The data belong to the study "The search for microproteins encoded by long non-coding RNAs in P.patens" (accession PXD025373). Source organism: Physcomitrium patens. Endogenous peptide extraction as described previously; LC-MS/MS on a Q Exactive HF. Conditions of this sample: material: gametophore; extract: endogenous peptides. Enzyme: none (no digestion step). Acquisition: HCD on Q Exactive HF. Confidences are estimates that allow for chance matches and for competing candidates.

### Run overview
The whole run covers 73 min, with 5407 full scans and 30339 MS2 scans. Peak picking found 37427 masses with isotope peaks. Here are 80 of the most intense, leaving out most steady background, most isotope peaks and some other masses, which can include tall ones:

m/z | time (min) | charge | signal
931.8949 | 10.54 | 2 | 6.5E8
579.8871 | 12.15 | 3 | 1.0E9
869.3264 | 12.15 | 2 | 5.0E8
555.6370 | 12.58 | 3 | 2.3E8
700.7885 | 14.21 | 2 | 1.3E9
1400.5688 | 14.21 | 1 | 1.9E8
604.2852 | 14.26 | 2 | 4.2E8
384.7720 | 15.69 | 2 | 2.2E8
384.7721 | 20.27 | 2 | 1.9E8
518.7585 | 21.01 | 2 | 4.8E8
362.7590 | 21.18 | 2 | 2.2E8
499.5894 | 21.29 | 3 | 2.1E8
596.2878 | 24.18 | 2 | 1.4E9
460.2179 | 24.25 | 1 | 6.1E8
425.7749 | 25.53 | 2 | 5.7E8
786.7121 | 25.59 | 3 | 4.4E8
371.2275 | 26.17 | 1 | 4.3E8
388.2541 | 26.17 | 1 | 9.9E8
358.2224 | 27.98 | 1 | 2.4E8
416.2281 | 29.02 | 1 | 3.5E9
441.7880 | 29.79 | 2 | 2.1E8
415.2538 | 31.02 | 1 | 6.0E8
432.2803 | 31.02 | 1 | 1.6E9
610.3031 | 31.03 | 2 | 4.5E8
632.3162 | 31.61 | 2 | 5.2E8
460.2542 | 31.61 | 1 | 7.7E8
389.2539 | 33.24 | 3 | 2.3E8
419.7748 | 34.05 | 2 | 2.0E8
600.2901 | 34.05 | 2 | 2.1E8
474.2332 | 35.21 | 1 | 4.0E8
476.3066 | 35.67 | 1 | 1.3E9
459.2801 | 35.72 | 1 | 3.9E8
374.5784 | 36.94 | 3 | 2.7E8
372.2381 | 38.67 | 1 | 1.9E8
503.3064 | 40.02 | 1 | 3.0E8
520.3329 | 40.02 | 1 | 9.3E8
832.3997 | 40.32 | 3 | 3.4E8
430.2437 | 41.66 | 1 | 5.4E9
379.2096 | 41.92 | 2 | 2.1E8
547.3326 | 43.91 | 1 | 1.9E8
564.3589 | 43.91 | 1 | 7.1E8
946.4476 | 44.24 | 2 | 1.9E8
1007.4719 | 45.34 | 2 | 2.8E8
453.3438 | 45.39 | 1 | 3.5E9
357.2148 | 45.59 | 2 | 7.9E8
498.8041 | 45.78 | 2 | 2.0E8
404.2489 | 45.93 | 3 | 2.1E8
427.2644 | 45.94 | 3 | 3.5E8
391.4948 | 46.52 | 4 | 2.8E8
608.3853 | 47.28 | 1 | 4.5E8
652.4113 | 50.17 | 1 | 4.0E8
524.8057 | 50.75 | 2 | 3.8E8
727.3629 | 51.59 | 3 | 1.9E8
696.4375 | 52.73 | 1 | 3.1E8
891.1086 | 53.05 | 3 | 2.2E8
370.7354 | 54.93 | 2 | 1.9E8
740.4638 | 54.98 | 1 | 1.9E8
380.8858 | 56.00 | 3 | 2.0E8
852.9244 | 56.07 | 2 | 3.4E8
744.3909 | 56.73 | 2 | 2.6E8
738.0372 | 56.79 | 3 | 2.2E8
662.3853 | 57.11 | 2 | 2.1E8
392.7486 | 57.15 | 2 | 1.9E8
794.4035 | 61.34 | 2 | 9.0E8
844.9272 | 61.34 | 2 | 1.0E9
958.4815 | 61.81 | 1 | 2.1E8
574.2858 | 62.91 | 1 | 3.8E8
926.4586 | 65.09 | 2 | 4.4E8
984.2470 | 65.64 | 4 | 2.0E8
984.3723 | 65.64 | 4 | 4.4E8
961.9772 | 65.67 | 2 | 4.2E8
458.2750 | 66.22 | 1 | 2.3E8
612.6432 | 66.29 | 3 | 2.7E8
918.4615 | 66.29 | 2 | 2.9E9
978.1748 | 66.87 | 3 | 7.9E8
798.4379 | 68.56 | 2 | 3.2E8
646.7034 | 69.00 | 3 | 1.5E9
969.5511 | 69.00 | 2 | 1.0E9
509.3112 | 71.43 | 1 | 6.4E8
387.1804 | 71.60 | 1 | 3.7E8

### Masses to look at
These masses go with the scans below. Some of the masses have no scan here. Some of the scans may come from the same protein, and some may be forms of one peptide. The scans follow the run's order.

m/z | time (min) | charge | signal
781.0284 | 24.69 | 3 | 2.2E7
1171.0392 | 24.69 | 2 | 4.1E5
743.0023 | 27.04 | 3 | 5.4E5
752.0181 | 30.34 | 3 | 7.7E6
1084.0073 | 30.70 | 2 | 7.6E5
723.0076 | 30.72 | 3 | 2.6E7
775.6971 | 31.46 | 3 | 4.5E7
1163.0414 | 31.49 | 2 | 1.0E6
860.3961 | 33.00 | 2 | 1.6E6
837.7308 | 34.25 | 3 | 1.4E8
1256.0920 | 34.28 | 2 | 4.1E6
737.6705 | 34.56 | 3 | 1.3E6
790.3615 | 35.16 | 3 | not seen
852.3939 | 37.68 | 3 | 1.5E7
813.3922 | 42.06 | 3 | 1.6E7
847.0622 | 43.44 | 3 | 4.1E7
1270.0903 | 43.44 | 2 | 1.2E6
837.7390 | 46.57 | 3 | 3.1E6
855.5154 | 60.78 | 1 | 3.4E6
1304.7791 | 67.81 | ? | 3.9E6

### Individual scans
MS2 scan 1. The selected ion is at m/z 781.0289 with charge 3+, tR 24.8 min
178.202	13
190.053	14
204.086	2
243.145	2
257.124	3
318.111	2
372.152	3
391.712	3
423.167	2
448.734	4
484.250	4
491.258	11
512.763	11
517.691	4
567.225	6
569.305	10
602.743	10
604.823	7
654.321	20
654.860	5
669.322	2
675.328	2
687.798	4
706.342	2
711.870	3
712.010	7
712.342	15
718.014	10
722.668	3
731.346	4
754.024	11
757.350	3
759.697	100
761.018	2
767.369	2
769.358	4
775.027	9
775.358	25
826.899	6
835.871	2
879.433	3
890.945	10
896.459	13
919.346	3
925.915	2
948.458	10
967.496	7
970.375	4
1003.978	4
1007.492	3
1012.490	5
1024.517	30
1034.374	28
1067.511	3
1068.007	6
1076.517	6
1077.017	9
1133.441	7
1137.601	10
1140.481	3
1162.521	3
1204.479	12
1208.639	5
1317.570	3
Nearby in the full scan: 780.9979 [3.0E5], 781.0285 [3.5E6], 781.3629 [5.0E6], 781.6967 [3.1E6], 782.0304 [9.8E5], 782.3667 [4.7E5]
Annotated peaks: 491.26 (y5), 654.32 (y6), 391.71 (y7++), 896.46 (y8), 448.73 (y8++), 967.50 (y9), 484.25 (y9++), 1024.52 (y10), 512.76 (y10++), 1137.60 (y11), 569.31 (y11++), 1208.64 (y12), 604.82 (y12++), 711.87 (y14++), 826.90 (y16++), 890.95 (y17++), 948.46 (y18++), 1012.49 (y19++), 675.33 (y19+++), 1076.52 (y20++), 718.01 (y20+++), 190.05 (b1), 318.11 (b2), 919.35 (b7), 1034.37 (b8), 517.69 (b8++), 1133.44 (b9), 567.23 (b9++), 1204.48 (b10), 602.74 (b10++), 1317.57 (b11), 687.80 (b12++), 925.92 (b16++), 879.43 (y8-NH3), 1007.49 (y10-NH3), 1003.98 (y19-NH3++), 1067.51 (y20-H2O++), 1068.01 (y20-NH3++), 970.38 (b8-CH4SO), 1140.48 (b10-CH4SO), 835.87 (b15-NH3++), 759.70 (precursor-CH4SO+++), 775.03 (precursor-H2O+++), 775.36 (precursor-NH3+++), 243.15 (internal NK), 257.12 (internal QQ), 372.15 (internal QQD), 1077.02 (y20++ iso1)
Assignment: [+42.0106]-M[+15.9949]QQDKDDDVALGANKYGTRSA
ID confidence: 0.99
Protein: Uncharacterized protein (LOC112281367, A9SPX3)

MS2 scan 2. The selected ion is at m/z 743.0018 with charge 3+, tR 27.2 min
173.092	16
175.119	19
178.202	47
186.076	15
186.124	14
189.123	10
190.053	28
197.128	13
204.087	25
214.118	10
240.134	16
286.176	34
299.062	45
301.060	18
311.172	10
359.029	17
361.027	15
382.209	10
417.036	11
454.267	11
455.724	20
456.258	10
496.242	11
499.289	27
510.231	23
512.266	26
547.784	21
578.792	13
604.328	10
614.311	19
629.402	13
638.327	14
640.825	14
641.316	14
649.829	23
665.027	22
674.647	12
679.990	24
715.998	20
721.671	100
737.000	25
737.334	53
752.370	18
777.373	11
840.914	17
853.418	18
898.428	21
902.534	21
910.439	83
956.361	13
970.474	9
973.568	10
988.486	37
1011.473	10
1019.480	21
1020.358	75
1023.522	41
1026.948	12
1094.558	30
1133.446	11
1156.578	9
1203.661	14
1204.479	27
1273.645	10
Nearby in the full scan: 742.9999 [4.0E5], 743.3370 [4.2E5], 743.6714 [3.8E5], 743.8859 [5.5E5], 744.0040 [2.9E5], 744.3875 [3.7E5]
Annotated peaks: 175.12 (y1), 510.23 (y4), 638.33 (y5), 752.37 (y6), 853.42 (y7), 910.44 (y8), 455.72 (y8++), 1023.52 (y9), 512.27 (y9++), 1094.56 (y10), 547.78 (y10++), 604.33 (y11++), 840.91 (y15++), 898.43 (y16++), 1019.48 (y18++), 679.99 (y18+++), 190.05 (b1), 1020.36 (b8), 1133.45 (b9), 1204.48 (b10), 1026.95 (b18++), 956.36 (b8-CH4SO), 721.67 (precursor-CH4SO+++), 737.00 (precursor-H2O+++), 737.33 (precursor-NH3+++)
Assignment: [+42.0106]-M[+15.9949]NQDKDDDIALGTNKYGDR
ID confidence: 0.99
Protein: a variant or close relative of Uncharacterized protein (LOC112281367, A9SPX3)

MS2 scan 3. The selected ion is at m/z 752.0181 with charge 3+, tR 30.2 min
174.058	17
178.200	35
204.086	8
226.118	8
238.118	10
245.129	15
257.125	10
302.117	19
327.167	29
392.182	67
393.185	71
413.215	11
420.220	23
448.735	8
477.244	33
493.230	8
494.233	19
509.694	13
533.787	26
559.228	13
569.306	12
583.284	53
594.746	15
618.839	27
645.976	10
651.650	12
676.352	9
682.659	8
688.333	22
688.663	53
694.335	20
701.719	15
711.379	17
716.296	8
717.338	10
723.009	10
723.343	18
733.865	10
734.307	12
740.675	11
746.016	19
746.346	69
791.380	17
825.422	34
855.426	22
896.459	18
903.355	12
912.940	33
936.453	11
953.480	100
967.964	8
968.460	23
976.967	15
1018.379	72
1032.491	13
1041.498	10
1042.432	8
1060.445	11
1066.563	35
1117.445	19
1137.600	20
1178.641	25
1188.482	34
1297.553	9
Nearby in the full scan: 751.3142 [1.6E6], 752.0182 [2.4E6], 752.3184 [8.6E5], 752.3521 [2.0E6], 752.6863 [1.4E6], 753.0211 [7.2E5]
Annotated peaks: 420.22 (y4), 583.28 (y5), 711.38 (y6), 825.42 (y7), 413.22 (y7++), 896.46 (y8), 448.74 (y8++), 953.48 (y9), 477.24 (y9++), 1066.56 (y10), 533.79 (y10++), 1137.60 (y11), 569.31 (y11++), 618.84 (y12++), 676.35 (y13++), 733.87 (y14++), 791.38 (y15++), 855.43 (y16++), 912.94 (y17++), 976.97 (y18++), 651.65 (y18+++), 694.34 (y19+++), 174.06 (b1), 302.12 (b2), 903.36 (b7), 1018.38 (b8), 509.69 (b8++), 1117.45 (b9), 559.23 (b9++), 1188.48 (b10), 594.75 (b10++), 936.45 (y9-NH3), 967.96 (y18-H2O++), 968.46 (y18-NH3++), 1032.49 (y19-NH3++), 746.02 (precursor-H2O+++), 746.35 (precursor-NH3+++), 257.13 (internal QQ)
Assignment: [+42.0106]-MQQDKDDDVALGANKYGTRS
ID confidence: 0.99
Protein: Uncharacterized protein (LOC112281367, A9SPX3)

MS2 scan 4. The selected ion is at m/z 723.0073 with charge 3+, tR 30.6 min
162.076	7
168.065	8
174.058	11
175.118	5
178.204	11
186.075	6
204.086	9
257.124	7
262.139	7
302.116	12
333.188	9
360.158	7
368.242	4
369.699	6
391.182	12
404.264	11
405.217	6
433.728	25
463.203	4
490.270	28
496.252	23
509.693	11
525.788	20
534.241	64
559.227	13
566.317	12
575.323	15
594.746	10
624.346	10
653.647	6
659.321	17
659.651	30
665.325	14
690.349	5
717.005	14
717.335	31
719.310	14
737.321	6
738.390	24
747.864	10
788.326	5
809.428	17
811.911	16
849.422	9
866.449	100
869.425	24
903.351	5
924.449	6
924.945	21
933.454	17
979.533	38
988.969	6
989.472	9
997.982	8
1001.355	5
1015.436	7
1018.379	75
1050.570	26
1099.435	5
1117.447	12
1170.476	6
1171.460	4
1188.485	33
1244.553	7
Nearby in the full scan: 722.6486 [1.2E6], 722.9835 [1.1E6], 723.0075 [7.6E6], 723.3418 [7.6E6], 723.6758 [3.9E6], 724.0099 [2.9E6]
Against scan 3, this peptide measures about 87.03 Da lighter. Recurring here: scan 3's b2, b7, b8, b8++, b9, b9++, b10 and b10++. Shifted by that mass, divided by the ion's charge: scan 3's y4 to 333.19 (y3 here), y5 to 496.25 (y4 here), y6 to 624.35 (y5 here), y7 to 738.39 (y6 here), y7++ to 369.70 (y6++ here).
Annotated peaks: 175.12 (y1), 333.19 (y3), 496.25 (y4), 624.35 (y5), 738.39 (y6), 369.70 (y6++), 809.43 (y7), 405.22 (y7++), 866.45 (y8), 433.73 (y8++), 979.53 (y9), 490.27 (y9++), 1050.57 (y10), 525.79 (y10++), 575.32 (y11++), 690.35 (y13++), 747.86 (y14++), 811.91 (y15++), 869.43 (y16++), 933.45 (y17++), 665.33 (y18+++), 174.06 (b1), 302.12 (b2), 788.33 (b6), 903.35 (b7), 1018.38 (b8), 509.69 (b8++), 1117.45 (b9), 559.23 (b9++), 1188.49 (b10), 594.75 (b10++), 849.42 (y8-NH3), 566.32 (y11-H2O++), 924.45 (y17-H2O++), 924.95 (y17-NH3++), 988.97 (y18-NH3++), 1001.36 (b8-NH3), 1099.44 (b9-H2O), 1170.48 (b10-H2O), 1171.46 (b10-NH3), 717.01 (precursor-H2O+++), 717.34 (precursor-NH3+++), 257.12 (internal QQ), 989.47 (y18-NH3++ iso1)
Assignment: [+42.0106]-MQQDKDDDVALGANKYGTR
ID confidence: 0.99
Protein: Uncharacterized protein (LOC112281367, A9SPX3)

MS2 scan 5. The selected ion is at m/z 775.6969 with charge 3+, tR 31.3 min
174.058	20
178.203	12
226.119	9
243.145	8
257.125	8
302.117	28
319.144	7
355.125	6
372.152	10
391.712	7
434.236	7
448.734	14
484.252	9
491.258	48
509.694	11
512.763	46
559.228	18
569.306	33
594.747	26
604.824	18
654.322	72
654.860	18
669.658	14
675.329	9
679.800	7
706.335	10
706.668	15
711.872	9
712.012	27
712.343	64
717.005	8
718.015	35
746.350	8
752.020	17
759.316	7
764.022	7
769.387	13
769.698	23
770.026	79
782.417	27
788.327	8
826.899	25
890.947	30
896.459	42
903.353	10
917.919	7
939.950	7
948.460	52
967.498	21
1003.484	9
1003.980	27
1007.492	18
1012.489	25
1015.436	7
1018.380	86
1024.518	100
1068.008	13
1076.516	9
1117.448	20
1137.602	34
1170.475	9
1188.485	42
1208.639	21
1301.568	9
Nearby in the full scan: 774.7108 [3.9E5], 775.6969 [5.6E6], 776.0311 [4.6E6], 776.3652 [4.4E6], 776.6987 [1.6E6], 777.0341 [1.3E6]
Relative to scan 1, the neutral mass is about 16.00 Da lighter. The peaks in common include scan 1's y14++, y16++, y17++, y18++, y19++, y19+++, y20++ and y20+++. Shifted by that mass, divided by the ion's charge: scan 1's b1 to 174.06, b2 to 302.12, b7 to 903.35, b8 to 1018.38, b8++ to 509.69.
Annotated peaks: 434.24 (y4), 491.26 (y5), 654.32 (y6), 782.42 (y7), 391.71 (y7++), 896.46 (y8), 448.73 (y8++), 967.50 (y9), 484.25 (y9++), 1024.52 (y10), 512.76 (y10++), 1137.60 (y11), 569.31 (y11++), 1208.64 (y12), 604.82 (y12++), 711.87 (y14++), 769.39 (y15++), 826.90 (y16++), 890.95 (y17++), 948.46 (y18++), 1012.49 (y19++), 675.33 (y19+++), 1076.52 (y20++), 718.02 (y20+++), 174.06 (b1), 302.12 (b2), 788.33 (b6), 903.35 (b7), 1018.38 (b8), 509.69 (b8++), 1117.45 (b9), 559.23 (b9++), 1188.49 (b10), 594.75 (b10++), 1301.57 (b11), 679.80 (b12++), 917.92 (b16++), 1007.49 (y10-NH3), 939.95 (y18-NH3++), 1003.48 (y19-H2O++), 1003.98 (y19-NH3++), 1068.01 (y20-NH3++), 1170.48 (b10-H2O), 769.70 (precursor-H2O+++), 770.03 (precursor-NH3+++), 243.15 (internal NK), 257.13 (internal QQ), 372.15 (internal QQD)
Assignment: [+42.0106]-MQQDKDDDVALGANKYGTRSA
ID confidence: 0.99
Protein: Uncharacterized protein (LOC112281367, A9SPX3)

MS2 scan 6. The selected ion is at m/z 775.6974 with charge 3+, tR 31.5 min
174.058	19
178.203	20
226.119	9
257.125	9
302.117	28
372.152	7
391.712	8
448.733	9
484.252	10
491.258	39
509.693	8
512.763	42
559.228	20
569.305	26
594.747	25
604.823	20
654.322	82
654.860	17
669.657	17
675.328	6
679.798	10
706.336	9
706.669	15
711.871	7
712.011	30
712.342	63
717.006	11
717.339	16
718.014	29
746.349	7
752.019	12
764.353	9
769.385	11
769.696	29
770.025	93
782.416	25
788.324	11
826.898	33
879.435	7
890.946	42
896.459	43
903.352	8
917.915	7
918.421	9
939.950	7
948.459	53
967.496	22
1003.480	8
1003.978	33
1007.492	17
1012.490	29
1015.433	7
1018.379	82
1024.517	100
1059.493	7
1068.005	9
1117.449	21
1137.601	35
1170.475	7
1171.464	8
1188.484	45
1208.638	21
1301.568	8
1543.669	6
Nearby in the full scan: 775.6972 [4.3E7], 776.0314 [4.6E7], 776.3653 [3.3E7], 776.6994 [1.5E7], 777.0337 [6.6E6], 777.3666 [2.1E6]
The same precursor as scan 5 and at about the same time. Shared peaks include that scan's y14++, y15++, y16++, y17++, y18++, y19++, y19+++ and y20+++.
Annotated peaks: 491.26 (y5), 654.32 (y6), 782.42 (y7), 391.71 (y7++), 896.46 (y8), 448.73 (y8++), 967.50 (y9), 484.25 (y9++), 1024.52 (y10), 512.76 (y10++), 1137.60 (y11), 569.31 (y11++), 1208.64 (y12), 604.82 (y12++), 711.87 (y14++), 769.39 (y15++), 826.90 (y16++), 890.95 (y17++), 948.46 (y18++), 1012.49 (y19++), 675.33 (y19+++), 718.01 (y20+++), 174.06 (b1), 302.12 (b2), 788.32 (b6), 903.35 (b7), 1018.38 (b8), 509.69 (b8++), 1117.45 (b9), 559.23 (b9++), 1188.48 (b10), 594.75 (b10++), 1301.57 (b11), 679.80 (b12++), 1543.67 (b14), 917.92 (b16++), 879.44 (y8-NH3), 1007.49 (y10-NH3), 939.95 (y18-NH3++), 1003.48 (y19-H2O++), 1003.98 (y19-NH3++), 1068.01 (y20-NH3++), 1170.48 (b10-H2O), 1171.46 (b10-NH3), 769.70 (precursor-H2O+++), 770.03 (precursor-NH3+++), 257.13 (internal QQ), 372.15 (internal QQD), 918.42 (b16++ iso1)
Assignment: [+42.0106]-MQQDKDDDVALGANKYGTRSA
ID confidence: 0.99
Protein: Uncharacterized protein (LOC112281367, A9SPX3)

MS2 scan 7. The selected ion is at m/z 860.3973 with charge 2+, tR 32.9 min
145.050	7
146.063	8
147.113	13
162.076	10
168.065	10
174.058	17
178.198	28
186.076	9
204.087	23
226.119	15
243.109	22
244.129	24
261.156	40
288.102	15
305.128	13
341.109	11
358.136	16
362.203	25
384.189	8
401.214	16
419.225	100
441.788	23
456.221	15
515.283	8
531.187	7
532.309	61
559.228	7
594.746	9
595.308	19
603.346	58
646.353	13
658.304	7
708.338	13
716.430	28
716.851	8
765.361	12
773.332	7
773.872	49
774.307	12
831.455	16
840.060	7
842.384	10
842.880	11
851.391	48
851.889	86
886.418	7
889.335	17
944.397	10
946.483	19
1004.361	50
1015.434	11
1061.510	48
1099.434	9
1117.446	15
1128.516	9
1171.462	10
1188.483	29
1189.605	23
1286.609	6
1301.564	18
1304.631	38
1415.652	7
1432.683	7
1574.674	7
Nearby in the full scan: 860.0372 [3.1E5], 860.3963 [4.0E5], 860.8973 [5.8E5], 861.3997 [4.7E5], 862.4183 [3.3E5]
Annotated peaks: 147.11 (y1), 261.16 (y2), 362.20 (y3), 419.23 (y4), 532.31 (y5), 603.35 (y6), 716.43 (y7), 831.46 (y8), 946.48 (y9), 1061.51 (y10), 1189.61 (y11), 595.31 (y11++), 1304.63 (y12), 1432.68 (y13), 716.85 (y13++), 773.87 (y14++), 174.06 (b1), 288.10 (b2), 531.19 (b4), 774.31 (b6), 889.34 (b7), 1004.36 (b8), 1117.45 (b9), 559.23 (b9++), 1188.48 (b10), 594.75 (b10++), 1301.56 (b11), 244.13 (y2-NH3), 401.21 (y4-H2O), 515.28 (y5-NH3), 1415.65 (y13-NH3), 708.34 (y13-NH3++), 765.36 (y14-NH3++), 1099.43 (b9-H2O), 1171.46 (b10-NH3), 146.06 (a1), 851.39 (precursor-H2O++), 851.89 (precursor-NH3++), 243.11 (internal NQ), 358.14 (internal NQD)
Assignment: [+42.0106]-MNQDKDDDIALGTNK
ID confidence: 0.99
Protein: a variant or close relative of Uncharacterized protein (LOC112281367, A9SPX3)

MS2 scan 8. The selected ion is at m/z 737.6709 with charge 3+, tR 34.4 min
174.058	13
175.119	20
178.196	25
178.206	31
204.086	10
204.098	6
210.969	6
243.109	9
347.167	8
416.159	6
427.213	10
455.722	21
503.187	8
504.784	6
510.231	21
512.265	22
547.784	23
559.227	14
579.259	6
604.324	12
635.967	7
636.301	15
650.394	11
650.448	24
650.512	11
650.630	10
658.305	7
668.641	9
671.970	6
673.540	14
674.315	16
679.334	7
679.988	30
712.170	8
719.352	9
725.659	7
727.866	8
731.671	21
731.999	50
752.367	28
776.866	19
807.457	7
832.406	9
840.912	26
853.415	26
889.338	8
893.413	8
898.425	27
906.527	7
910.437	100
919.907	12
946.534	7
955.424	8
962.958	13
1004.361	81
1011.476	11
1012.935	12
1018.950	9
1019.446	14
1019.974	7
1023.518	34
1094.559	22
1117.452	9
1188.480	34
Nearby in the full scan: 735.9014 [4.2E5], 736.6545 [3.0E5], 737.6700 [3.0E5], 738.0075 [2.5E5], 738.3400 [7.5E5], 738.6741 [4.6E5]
Relative to scan 2, this peptide measures about 15.99 Da lighter. Recurring here: that scan's y9, y9++, y10, y10++, y11++, y15++, y16++ and y18+++. Moved by the same mass, divided by the ion's charge: scan 2's b1 to 174.06, b8 to 1004.36, b9 to 1117.45, b10 to 1188.48, b18++ to 1018.95.
Annotated peaks: 175.12 (y1), 347.17 (y3), 510.23 (y4), 752.37 (y6), 853.42 (y7), 427.21 (y7++), 910.44 (y8), 455.72 (y8++), 1023.52 (y9), 512.27 (y9++), 1094.56 (y10), 547.78 (y10++), 604.32 (y11++), 719.35 (y13++), 776.87 (y14++), 840.91 (y15++), 898.43 (y16++), 679.99 (y18+++), 174.06 (b1), 416.16 (b3), 889.34 (b7), 1004.36 (b8), 1117.45 (b9), 559.23 (b9++), 1188.48 (b10), 1018.95 (b18++), 893.41 (y8-NH3), 832.41 (y15-NH3++), 731.67 (precursor-H2O+++), 732.00 (precursor-NH3+++), 243.11 (internal NQ), 1019.45 (b18++ iso1)
Assignment: [+42.0106]-MNQDKDDDIALGTNKYGDR
ID confidence: 0.99
Protein: a variant or close relative of Uncharacterized protein (LOC112281367, A9SPX3)

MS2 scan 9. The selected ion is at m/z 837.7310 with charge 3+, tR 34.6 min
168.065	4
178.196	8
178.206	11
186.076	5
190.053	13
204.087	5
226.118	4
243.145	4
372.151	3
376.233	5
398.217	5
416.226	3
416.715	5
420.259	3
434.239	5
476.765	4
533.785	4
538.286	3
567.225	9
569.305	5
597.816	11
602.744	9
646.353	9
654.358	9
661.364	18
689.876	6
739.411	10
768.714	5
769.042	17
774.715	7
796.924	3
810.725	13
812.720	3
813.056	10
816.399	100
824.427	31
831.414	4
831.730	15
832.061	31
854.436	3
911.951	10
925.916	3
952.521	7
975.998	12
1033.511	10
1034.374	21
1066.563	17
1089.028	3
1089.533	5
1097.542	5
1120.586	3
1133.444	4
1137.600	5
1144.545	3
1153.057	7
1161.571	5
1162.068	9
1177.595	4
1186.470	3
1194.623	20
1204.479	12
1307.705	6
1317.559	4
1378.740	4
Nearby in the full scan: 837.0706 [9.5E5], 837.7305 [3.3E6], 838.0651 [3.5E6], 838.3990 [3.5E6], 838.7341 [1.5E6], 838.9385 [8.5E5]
Against scan 1, this peptide measures about 170.11 Da heavier. The peaks in common include scan 1's b1, b8, b9, b9++, b10, b10++, b11 and b16++. Shifted by that mass, divided by the ion's charge: scan 1's y5 to 661.36 (y7 here), y6 to 824.43 (y8 here), y7++ to 476.77 (y9++ here), y8 to 1066.56 (y10 here), y8++ to 533.79 (y10++ here).
Annotated peaks: 661.36 (y7), 824.43 (y8), 952.52 (y9), 476.77 (y9++), 1066.56 (y10), 533.79 (y10++), 1137.60 (y11), 569.31 (y11++), 1194.62 (y12), 597.82 (y12++), 1307.71 (y13), 654.36 (y13++), 1378.74 (y14), 689.88 (y14++), 739.41 (y15++), 796.92 (y16++), 854.44 (y17++), 911.95 (y18++), 976.00 (y19++), 1033.51 (y20++), 1097.54 (y21++), 1161.57 (y22++), 774.72 (y22+++), 190.05 (b1), 1034.37 (b8), 1133.44 (b9), 567.23 (b9++), 1204.48 (b10), 602.74 (b10++), 1317.56 (b11), 925.92 (b16++), 243.15 (y5-H2O++), 1177.60 (y12-NH3), 1089.03 (y21-NH3++), 1153.06 (y22-NH3++), 1186.47 (b10-H2O), 816.40 (precursor-CH4SO+++), 831.73 (precursor-H2O+++), 832.06 (precursor-NH3+++), 372.15 (internal QQD), 416.23 (internal TRSA), 1089.53 (y21-NH3++ iso1), 1162.07 (y22++ iso1)
Assignment: [+42.0106]-M[+15.9949]QQDKDDDVALGANKYGTRSALG
ID confidence: 0.99
Protein: Uncharacterized protein (LOC112281367, A9SPX3)

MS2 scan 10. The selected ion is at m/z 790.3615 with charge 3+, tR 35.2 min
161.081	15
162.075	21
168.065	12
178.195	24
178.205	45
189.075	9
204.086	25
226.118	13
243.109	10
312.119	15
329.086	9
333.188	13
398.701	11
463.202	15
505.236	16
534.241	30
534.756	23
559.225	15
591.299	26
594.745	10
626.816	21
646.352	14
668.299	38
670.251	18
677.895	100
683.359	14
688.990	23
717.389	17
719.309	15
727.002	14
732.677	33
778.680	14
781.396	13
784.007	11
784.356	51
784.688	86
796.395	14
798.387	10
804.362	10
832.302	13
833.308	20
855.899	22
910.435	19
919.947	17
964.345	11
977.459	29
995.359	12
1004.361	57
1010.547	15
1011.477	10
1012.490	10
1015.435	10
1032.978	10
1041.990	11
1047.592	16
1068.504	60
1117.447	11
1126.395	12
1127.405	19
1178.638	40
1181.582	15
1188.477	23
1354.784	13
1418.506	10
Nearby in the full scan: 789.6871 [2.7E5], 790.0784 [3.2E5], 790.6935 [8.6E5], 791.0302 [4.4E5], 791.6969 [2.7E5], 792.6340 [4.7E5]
Against scan 8, this peptide measures about 158.07 Da heavier. Shared peaks include that scan's b8, b9, b9++ and b10. Moved by the same mass: scan 8's y1 to 333.19 (y3 here), y3 to 505.24 (y5 here), y4 to 668.30 (y6 here), y6 to 910.44 (y8 here), y7 to 1011.48 (y9 here).
Annotated peaks: 333.19 (y3), 505.24 (y5), 668.30 (y6), 796.40 (y7), 398.70 (y7++), 910.44 (y8), 1011.48 (y9), 1068.50 (y10), 534.76 (y10++), 1181.58 (y11), 591.30 (y11++), 626.82 (y12++), 683.36 (y13++), 798.39 (y15++), 855.90 (y16++), 919.95 (y17++), 977.46 (y18++), 732.68 (y20+++), 1004.36 (b8), 1117.45 (b9), 559.23 (b9++), 1188.48 (b10), 594.75 (b10++), 1032.98 (y19-NH3++), 784.36 (precursor-H2O+++), 784.69 (precursor-NH3+++), 243.11 (internal NQ)
Assignment: [+42.0106]-MNQDKDDDIALGTNKYGDRSA
ID confidence: 0.99
Protein: a variant or close relative of Uncharacterized protein (LOC112281367, A9SPX3)

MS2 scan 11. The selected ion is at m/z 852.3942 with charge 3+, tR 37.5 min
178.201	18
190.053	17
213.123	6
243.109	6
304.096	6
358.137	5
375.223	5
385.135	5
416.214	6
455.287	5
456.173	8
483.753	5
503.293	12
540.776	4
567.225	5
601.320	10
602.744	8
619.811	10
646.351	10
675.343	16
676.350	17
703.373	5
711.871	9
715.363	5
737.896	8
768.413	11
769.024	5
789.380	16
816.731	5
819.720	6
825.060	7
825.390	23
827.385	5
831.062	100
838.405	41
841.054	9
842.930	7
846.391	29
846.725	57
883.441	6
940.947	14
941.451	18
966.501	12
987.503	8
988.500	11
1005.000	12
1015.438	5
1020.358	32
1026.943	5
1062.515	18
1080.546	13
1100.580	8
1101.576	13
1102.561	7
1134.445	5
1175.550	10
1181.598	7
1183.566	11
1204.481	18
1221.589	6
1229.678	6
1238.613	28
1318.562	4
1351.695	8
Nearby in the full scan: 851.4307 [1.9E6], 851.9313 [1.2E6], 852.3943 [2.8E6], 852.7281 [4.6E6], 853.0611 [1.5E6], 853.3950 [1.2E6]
Compared with scan 2, this peptide measures about 328.18 Da heavier. The peaks in common include that scan's b1, b8, b10 and b18++. Shifted by that mass: scan 2's y1 to 503.29 (y5 here), y4 to 838.41 (y8 here), y5 to 966.50 (y9 here), y6 to 1080.55 (y10 here), y7 to 1181.60 (y11 here).
Annotated peaks: 503.29 (y5), 675.34 (y7), 838.41 (y8), 966.50 (y9), 483.75 (y9++), 1080.55 (y10), 540.78 (y10++), 1181.60 (y11), 1238.61 (y12), 619.81 (y12++), 1351.70 (y13), 676.35 (y13++), 711.87 (y14++), 768.41 (y15++), 883.44 (y17++), 940.95 (y18++), 1005.00 (y19++), 1062.52 (y20++), 1183.57 (y22++), 789.38 (y22+++), 190.05 (b1), 304.10 (b2), 1020.36 (b8), 567.23 (b9++), 1204.48 (b10), 602.74 (b10++), 1026.94 (b18++), 1221.59 (y12-NH3), 831.06 (precursor-CH4SO+++), 846.39 (precursor-H2O+++), 846.73 (precursor-NH3+++), 243.11 (internal NQ), 358.14 (internal NQD), 941.45 (y18++ iso1)
Assignment: [+42.0106]-M[+15.9949]NQDKDDDIALGTNKYGDRSALG
ID confidence: 0.99
Protein: a variant or close relative of Uncharacterized protein (LOC112281367, A9SPX3)

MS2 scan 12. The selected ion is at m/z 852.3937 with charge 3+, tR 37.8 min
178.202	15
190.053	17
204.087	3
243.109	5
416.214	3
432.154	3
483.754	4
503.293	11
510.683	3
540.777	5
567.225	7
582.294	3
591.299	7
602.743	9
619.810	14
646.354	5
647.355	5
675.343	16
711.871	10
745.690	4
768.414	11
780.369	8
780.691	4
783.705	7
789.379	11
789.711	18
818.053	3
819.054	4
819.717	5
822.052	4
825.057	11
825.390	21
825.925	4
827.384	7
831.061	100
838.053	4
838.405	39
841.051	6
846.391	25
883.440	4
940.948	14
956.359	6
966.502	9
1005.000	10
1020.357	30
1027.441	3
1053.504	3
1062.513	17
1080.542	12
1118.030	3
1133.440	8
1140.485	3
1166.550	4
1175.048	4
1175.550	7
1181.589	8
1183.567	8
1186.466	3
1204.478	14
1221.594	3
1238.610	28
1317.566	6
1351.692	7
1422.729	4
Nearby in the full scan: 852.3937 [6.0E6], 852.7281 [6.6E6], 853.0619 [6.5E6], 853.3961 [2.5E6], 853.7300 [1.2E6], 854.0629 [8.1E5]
The same precursor as scan 11 and at about the same time. Recurring here: scan 11's y14++, y15++, y17++, y18++, y19++, y20++, y22++ and y22+++.
Annotated peaks: 503.29 (y5), 675.34 (y7), 838.41 (y8), 966.50 (y9), 483.75 (y9++), 1080.54 (y10), 540.78 (y10++), 1181.59 (y11), 591.30 (y11++), 1238.61 (y12), 619.81 (y12++), 1351.69 (y13), 1422.73 (y14), 711.87 (y14++), 768.41 (y15++), 825.93 (y16++), 883.44 (y17++), 940.95 (y18++), 1005.00 (y19++), 1062.51 (y20++), 1183.57 (y22++), 789.38 (y22+++), 190.05 (b1), 432.15 (b3), 1020.36 (b8), 510.68 (b8++), 1133.44 (b9), 567.23 (b9++), 1204.48 (b10), 602.74 (b10++), 1317.57 (b11), 582.29 (y11-H2O++), 1221.59 (y12-NH3), 1053.50 (y20-H2O++), 1118.03 (y21-NH3++), 956.36 (b8-CH4SO), 1140.49 (b10-CH4SO), 1186.47 (b10-H2O), 831.06 (precursor-CH4SO+++), 846.39 (precursor-H2O+++), 243.11 (internal NQ), 789.71 (y22+++ iso1)
Assignment: [+42.0106]-M[+15.9949]NQDKDDDIALGTNKYGDRSALG
ID confidence: 0.99
Protein: a variant or close relative of Uncharacterized protein (LOC112281367, A9SPX3)

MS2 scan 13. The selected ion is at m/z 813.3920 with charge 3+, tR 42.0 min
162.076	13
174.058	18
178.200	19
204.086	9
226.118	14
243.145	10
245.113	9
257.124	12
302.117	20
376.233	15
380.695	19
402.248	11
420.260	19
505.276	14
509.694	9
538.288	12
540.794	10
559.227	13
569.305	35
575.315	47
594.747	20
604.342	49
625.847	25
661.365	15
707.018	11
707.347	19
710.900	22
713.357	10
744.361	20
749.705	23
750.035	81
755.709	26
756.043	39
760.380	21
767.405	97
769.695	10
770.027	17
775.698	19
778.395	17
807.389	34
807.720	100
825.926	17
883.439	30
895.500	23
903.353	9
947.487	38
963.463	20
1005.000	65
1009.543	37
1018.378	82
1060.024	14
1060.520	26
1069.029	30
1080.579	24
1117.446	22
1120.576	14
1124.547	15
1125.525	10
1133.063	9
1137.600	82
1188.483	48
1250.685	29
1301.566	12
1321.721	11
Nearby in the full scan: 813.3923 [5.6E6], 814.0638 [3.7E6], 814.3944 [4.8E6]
Against scan 6, this peptide measures about 113.08 Da heavier. Shared peaks include scan 6's b7, b8, b8++, b9, b9++, b10, b10++ and b11. Shifted by that mass, divided by the ion's charge: that scan's y5 to 604.34 (y6 here), y6 to 767.41 (y7 here), y7 to 895.50 (y8 here), y8 to 1009.54 (y9 here), y8++ to 505.28 (y9++ here).
Annotated peaks: 604.34 (y6), 767.41 (y7), 895.50 (y8), 1009.54 (y9), 505.28 (y9++), 1080.58 (y10), 540.79 (y10++), 1137.60 (y11), 569.31 (y11++), 1250.69 (y12), 625.85 (y12++), 1321.72 (y13), 661.37 (y13++), 710.90 (y14++), 825.93 (y16++), 883.44 (y17++), 947.49 (y18++), 1005.00 (y19++), 1069.03 (y20++), 1133.06 (y21++), 755.71 (y21+++), 174.06 (b1), 302.12 (b2), 903.35 (b7), 1018.38 (b8), 509.69 (b8++), 1117.45 (b9), 559.23 (b9++), 1188.48 (b10), 594.75 (b10++), 1301.57 (b11), 1120.58 (y11-NH3), 1060.02 (y20-H2O++), 1060.52 (y20-NH3++), 1124.55 (y21-NH3++), 807.39 (precursor-H2O+++), 807.72 (precursor-NH3+++), 243.15 (internal NK), 257.12 (internal QQ), 756.04 (y21+++ iso1)
Assignment: [+42.0106]-MQQDKDDDVALGANKYGTRSAL
ID confidence: 0.99
Protein: Uncharacterized protein (LOC112281367, A9SPX3)

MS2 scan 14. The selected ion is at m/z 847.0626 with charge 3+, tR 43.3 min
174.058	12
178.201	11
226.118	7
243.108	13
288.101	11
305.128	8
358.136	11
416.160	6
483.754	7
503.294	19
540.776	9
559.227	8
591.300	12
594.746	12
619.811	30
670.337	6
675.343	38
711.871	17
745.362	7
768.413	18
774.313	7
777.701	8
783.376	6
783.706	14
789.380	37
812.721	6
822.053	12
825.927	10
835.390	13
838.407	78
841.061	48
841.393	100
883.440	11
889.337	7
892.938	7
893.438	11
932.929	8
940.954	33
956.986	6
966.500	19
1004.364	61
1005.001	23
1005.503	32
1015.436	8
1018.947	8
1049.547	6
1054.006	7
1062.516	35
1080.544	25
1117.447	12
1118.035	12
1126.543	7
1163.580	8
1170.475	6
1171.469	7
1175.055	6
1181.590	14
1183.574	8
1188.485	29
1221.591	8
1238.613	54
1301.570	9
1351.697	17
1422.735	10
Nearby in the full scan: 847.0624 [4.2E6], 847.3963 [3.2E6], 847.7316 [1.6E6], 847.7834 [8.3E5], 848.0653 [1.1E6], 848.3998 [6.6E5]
Against scan 12, the neutral mass is about 15.99 Da lighter. Shared peaks include scan 12's y15++, y16++, y17++, y18++, y19++, y20++, y22++ and y22+++. Moved by the same mass, divided by the ion's charge: that scan's b1 to 174.06, b3 to 416.16, b8 to 1004.36, b9 to 1117.45, b9++ to 559.23.
Annotated peaks: 503.29 (y5), 675.34 (y7), 838.41 (y8), 966.50 (y9), 483.75 (y9++), 1080.54 (y10), 540.78 (y10++), 1181.59 (y11), 591.30 (y11++), 1238.61 (y12), 619.81 (y12++), 1351.70 (y13), 1422.74 (y14), 711.87 (y14++), 768.41 (y15++), 825.93 (y16++), 883.44 (y17++), 940.95 (y18++), 1005.00 (y19++), 1062.52 (y20++), 1126.54 (y21++), 1183.57 (y22++), 789.38 (y22+++), 174.06 (b1), 288.10 (b2), 416.16 (b3), 774.31 (b6), 889.34 (b7), 1004.36 (b8), 1117.45 (b9), 559.23 (b9++), 1188.49 (b10), 594.75 (b10++), 1301.57 (b11), 932.93 (b16++), 1018.95 (b18++), 1163.58 (y11-H2O), 1221.59 (y12-NH3), 1054.01 (y20-NH3++), 1118.04 (y21-NH3++), 1175.06 (y22-NH3++), 1170.48 (b10-H2O), 1171.47 (b10-NH3), 841.06 (precursor-H2O+++), 841.39 (precursor-NH3+++), 243.11 (internal NQ), 358.14 (internal NQD), 1005.50 (y19++ iso1)
Assignment: [+42.0106]-MNQDKDDDIALGTNKYGDRSALG
ID confidence: 0.99
Protein: a variant or close relative of Uncharacterized protein (LOC112281367, A9SPX3)

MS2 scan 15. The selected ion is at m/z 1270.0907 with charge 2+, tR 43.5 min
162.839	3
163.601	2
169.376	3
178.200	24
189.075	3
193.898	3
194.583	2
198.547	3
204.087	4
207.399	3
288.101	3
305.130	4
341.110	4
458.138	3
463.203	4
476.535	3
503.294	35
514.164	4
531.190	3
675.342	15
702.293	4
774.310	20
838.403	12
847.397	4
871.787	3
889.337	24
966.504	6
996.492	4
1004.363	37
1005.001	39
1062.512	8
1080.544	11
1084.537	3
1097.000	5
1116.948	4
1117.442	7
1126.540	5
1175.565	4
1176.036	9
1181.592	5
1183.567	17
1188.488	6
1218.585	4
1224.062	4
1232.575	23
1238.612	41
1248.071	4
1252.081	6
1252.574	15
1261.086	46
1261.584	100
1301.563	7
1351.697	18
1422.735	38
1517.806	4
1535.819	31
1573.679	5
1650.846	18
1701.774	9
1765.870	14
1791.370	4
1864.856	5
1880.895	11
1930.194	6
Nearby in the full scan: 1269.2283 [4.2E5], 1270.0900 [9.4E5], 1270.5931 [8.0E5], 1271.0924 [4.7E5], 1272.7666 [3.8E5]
Same neutral mass as scan 14, in a different charge state and at about the same time. Recurring here: scan 14's y11, y12, y13, y14, y19++, y20++, y21++ and y22++.
Annotated peaks: 503.29 (y5), 675.34 (y7), 838.40 (y8), 966.50 (y9), 1080.54 (y10), 1181.59 (y11), 1238.61 (y12), 1351.70 (y13), 1422.74 (y14), 1535.82 (y15), 1650.85 (y16), 1765.87 (y17), 1880.90 (y18), 1005.00 (y19++), 1062.51 (y20++), 1126.54 (y21++), 1183.57 (y22++), 288.10 (b2), 531.19 (b4), 774.31 (b6), 889.34 (b7), 1004.36 (b8), 1117.44 (b9), 1188.49 (b10), 1301.56 (b11), 1573.68 (b14), 1701.77 (b15), 1864.86 (b16), 1097.00 (b19++), 1176.04 (b21++), 1232.58 (b22++), 1517.81 (y15-H2O), 996.49 (y19-NH3++), 514.16 (b4-NH3), 1224.06 (b22-NH3++), 1261.09 (precursor-H2O++), 1261.58 (precursor-NH3++)
Assignment: [+42.0106]-MNQDKDDDIALGTNKYGDRSALG
ID confidence: 0.99
Protein: a variant or close relative of Uncharacterized protein (LOC112281367, A9SPX3)

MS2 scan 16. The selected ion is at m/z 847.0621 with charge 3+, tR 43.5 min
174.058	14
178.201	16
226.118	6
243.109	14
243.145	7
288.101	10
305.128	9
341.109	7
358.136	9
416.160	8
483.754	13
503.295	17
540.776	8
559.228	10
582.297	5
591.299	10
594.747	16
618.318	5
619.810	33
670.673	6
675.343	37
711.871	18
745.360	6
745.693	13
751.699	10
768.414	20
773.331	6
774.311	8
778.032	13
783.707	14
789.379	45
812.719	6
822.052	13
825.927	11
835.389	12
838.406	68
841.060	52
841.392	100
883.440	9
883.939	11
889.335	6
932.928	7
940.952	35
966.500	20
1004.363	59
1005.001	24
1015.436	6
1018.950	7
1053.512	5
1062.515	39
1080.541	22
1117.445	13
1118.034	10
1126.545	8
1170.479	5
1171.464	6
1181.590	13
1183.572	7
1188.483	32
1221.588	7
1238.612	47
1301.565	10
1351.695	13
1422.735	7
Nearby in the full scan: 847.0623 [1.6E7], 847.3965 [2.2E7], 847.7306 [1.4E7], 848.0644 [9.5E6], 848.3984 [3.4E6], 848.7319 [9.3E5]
The same precursor as scan 14 and at about the same time. Recurring here: scan 14's y16++, y17++, y18++, y19++, y20++, y21++, y22++ and y22+++.
Annotated peaks: 503.30 (y5), 618.32 (y6), 675.34 (y7), 838.41 (y8), 966.50 (y9), 483.75 (y9++), 1080.54 (y10), 540.78 (y10++), 1181.59 (y11), 591.30 (y11++), 1238.61 (y12), 619.81 (y12++), 1351.70 (y13), 1422.74 (y14), 711.87 (y14++), 768.41 (y15++), 825.93 (y16++), 883.44 (y17++), 940.95 (y18++), 1005.00 (y19++), 1062.52 (y20++), 1126.55 (y21++), 1183.57 (y22++), 789.38 (y22+++), 174.06 (b1), 288.10 (b2), 416.16 (b3), 774.31 (b6), 889.34 (b7), 1004.36 (b8), 1117.45 (b9), 559.23 (b9++), 1188.48 (b10), 594.75 (b10++), 1301.57 (b11), 932.93 (b16++), 1018.95 (b18++), 243.15 (y5-H2O++), 582.30 (y11-H2O++), 1221.59 (y12-NH3), 1053.51 (y20-H2O++), 1118.03 (y21-NH3++), 1170.48 (b10-H2O), 1171.46 (b10-NH3), 841.06 (precursor-H2O+++), 841.39 (precursor-NH3+++), 243.11 (internal NQ), 358.14 (internal NQD), 883.94 (y17++ iso1)
Assignment: [+42.0106]-MNQDKDDDIALGTNKYGDRSALG
ID confidence: 0.99
Protein: a variant or close relative of Uncharacterized protein (LOC112281367, A9SPX3)

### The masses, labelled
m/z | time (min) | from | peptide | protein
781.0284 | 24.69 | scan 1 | [+42.0106]-M[+15.9949]QQDKDDDVALGANKYGTRSA | Uncharacterized protein (A9SPX3)
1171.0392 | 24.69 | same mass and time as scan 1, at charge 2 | [+42.0106]-M[+15.9949]QQDKDDDVALGANKYGTRSA | Uncharacterized protein (A9SPX3)
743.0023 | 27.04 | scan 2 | [+42.0106]-M[+15.9949]NQDKDDDIALGTNKYGDR | a variant or close relative of Uncharacterized protein (A9SPX3)
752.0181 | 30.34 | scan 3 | [+42.0106]-MQQDKDDDVALGANKYGTRS | Uncharacterized protein (A9SPX3)
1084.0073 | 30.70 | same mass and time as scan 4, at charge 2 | [+42.0106]-MQQDKDDDVALGANKYGTR | Uncharacterized protein (A9SPX3)
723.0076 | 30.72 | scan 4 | [+42.0106]-MQQDKDDDVALGANKYGTR | Uncharacterized protein (A9SPX3)
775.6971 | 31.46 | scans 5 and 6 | [+42.0106]-MQQDKDDDVALGANKYGTRSA | Uncharacterized protein (A9SPX3)
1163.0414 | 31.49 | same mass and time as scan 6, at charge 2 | [+42.0106]-MQQDKDDDVALGANKYGTRSA | Uncharacterized protein (A9SPX3)
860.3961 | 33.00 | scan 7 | [+42.0106]-MNQDKDDDIALGTNK | a variant or close relative of Uncharacterized protein (A9SPX3)
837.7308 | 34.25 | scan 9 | [+42.0106]-M[+15.9949]QQDKDDDVALGANKYGTRSALG | Uncharacterized protein (A9SPX3)
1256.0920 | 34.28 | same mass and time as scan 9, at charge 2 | [+42.0106]-M[+15.9949]QQDKDDDVALGANKYGTRSALG | Uncharacterized protein (A9SPX3)
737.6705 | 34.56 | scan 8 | [+42.0106]-MNQDKDDDIALGTNKYGDR | a variant or close relative of Uncharacterized protein (A9SPX3)
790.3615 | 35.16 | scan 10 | [+42.0106]-MNQDKDDDIALGTNKYGDRSA | a variant or close relative of Uncharacterized protein (A9SPX3)
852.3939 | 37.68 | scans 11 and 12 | [+42.0106]-M[+15.9949]NQDKDDDIALGTNKYGDRSALG | a variant or close relative of Uncharacterized protein (A9SPX3)
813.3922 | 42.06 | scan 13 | [+42.0106]-MQQDKDDDVALGANKYGTRSAL | Uncharacterized protein (A9SPX3)
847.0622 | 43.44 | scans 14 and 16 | [+42.0106]-MNQDKDDDIALGTNKYGDRSALG | a variant or close relative of Uncharacterized protein (A9SPX3)
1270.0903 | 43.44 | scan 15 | [+42.0106]-MNQDKDDDIALGTNKYGDRSALG | a variant or close relative of Uncharacterized protein (A9SPX3)
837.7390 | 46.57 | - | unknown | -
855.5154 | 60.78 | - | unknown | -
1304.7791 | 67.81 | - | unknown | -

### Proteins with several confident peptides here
- Scans 1, 2, 3, 4, 5, 6, 7, 8, 9, 10, 11, 12, 13, 14, 15 and 16: 9 peptides of Uncharacterized protein (LOC112281367, A9SPX3) or of its close relatives.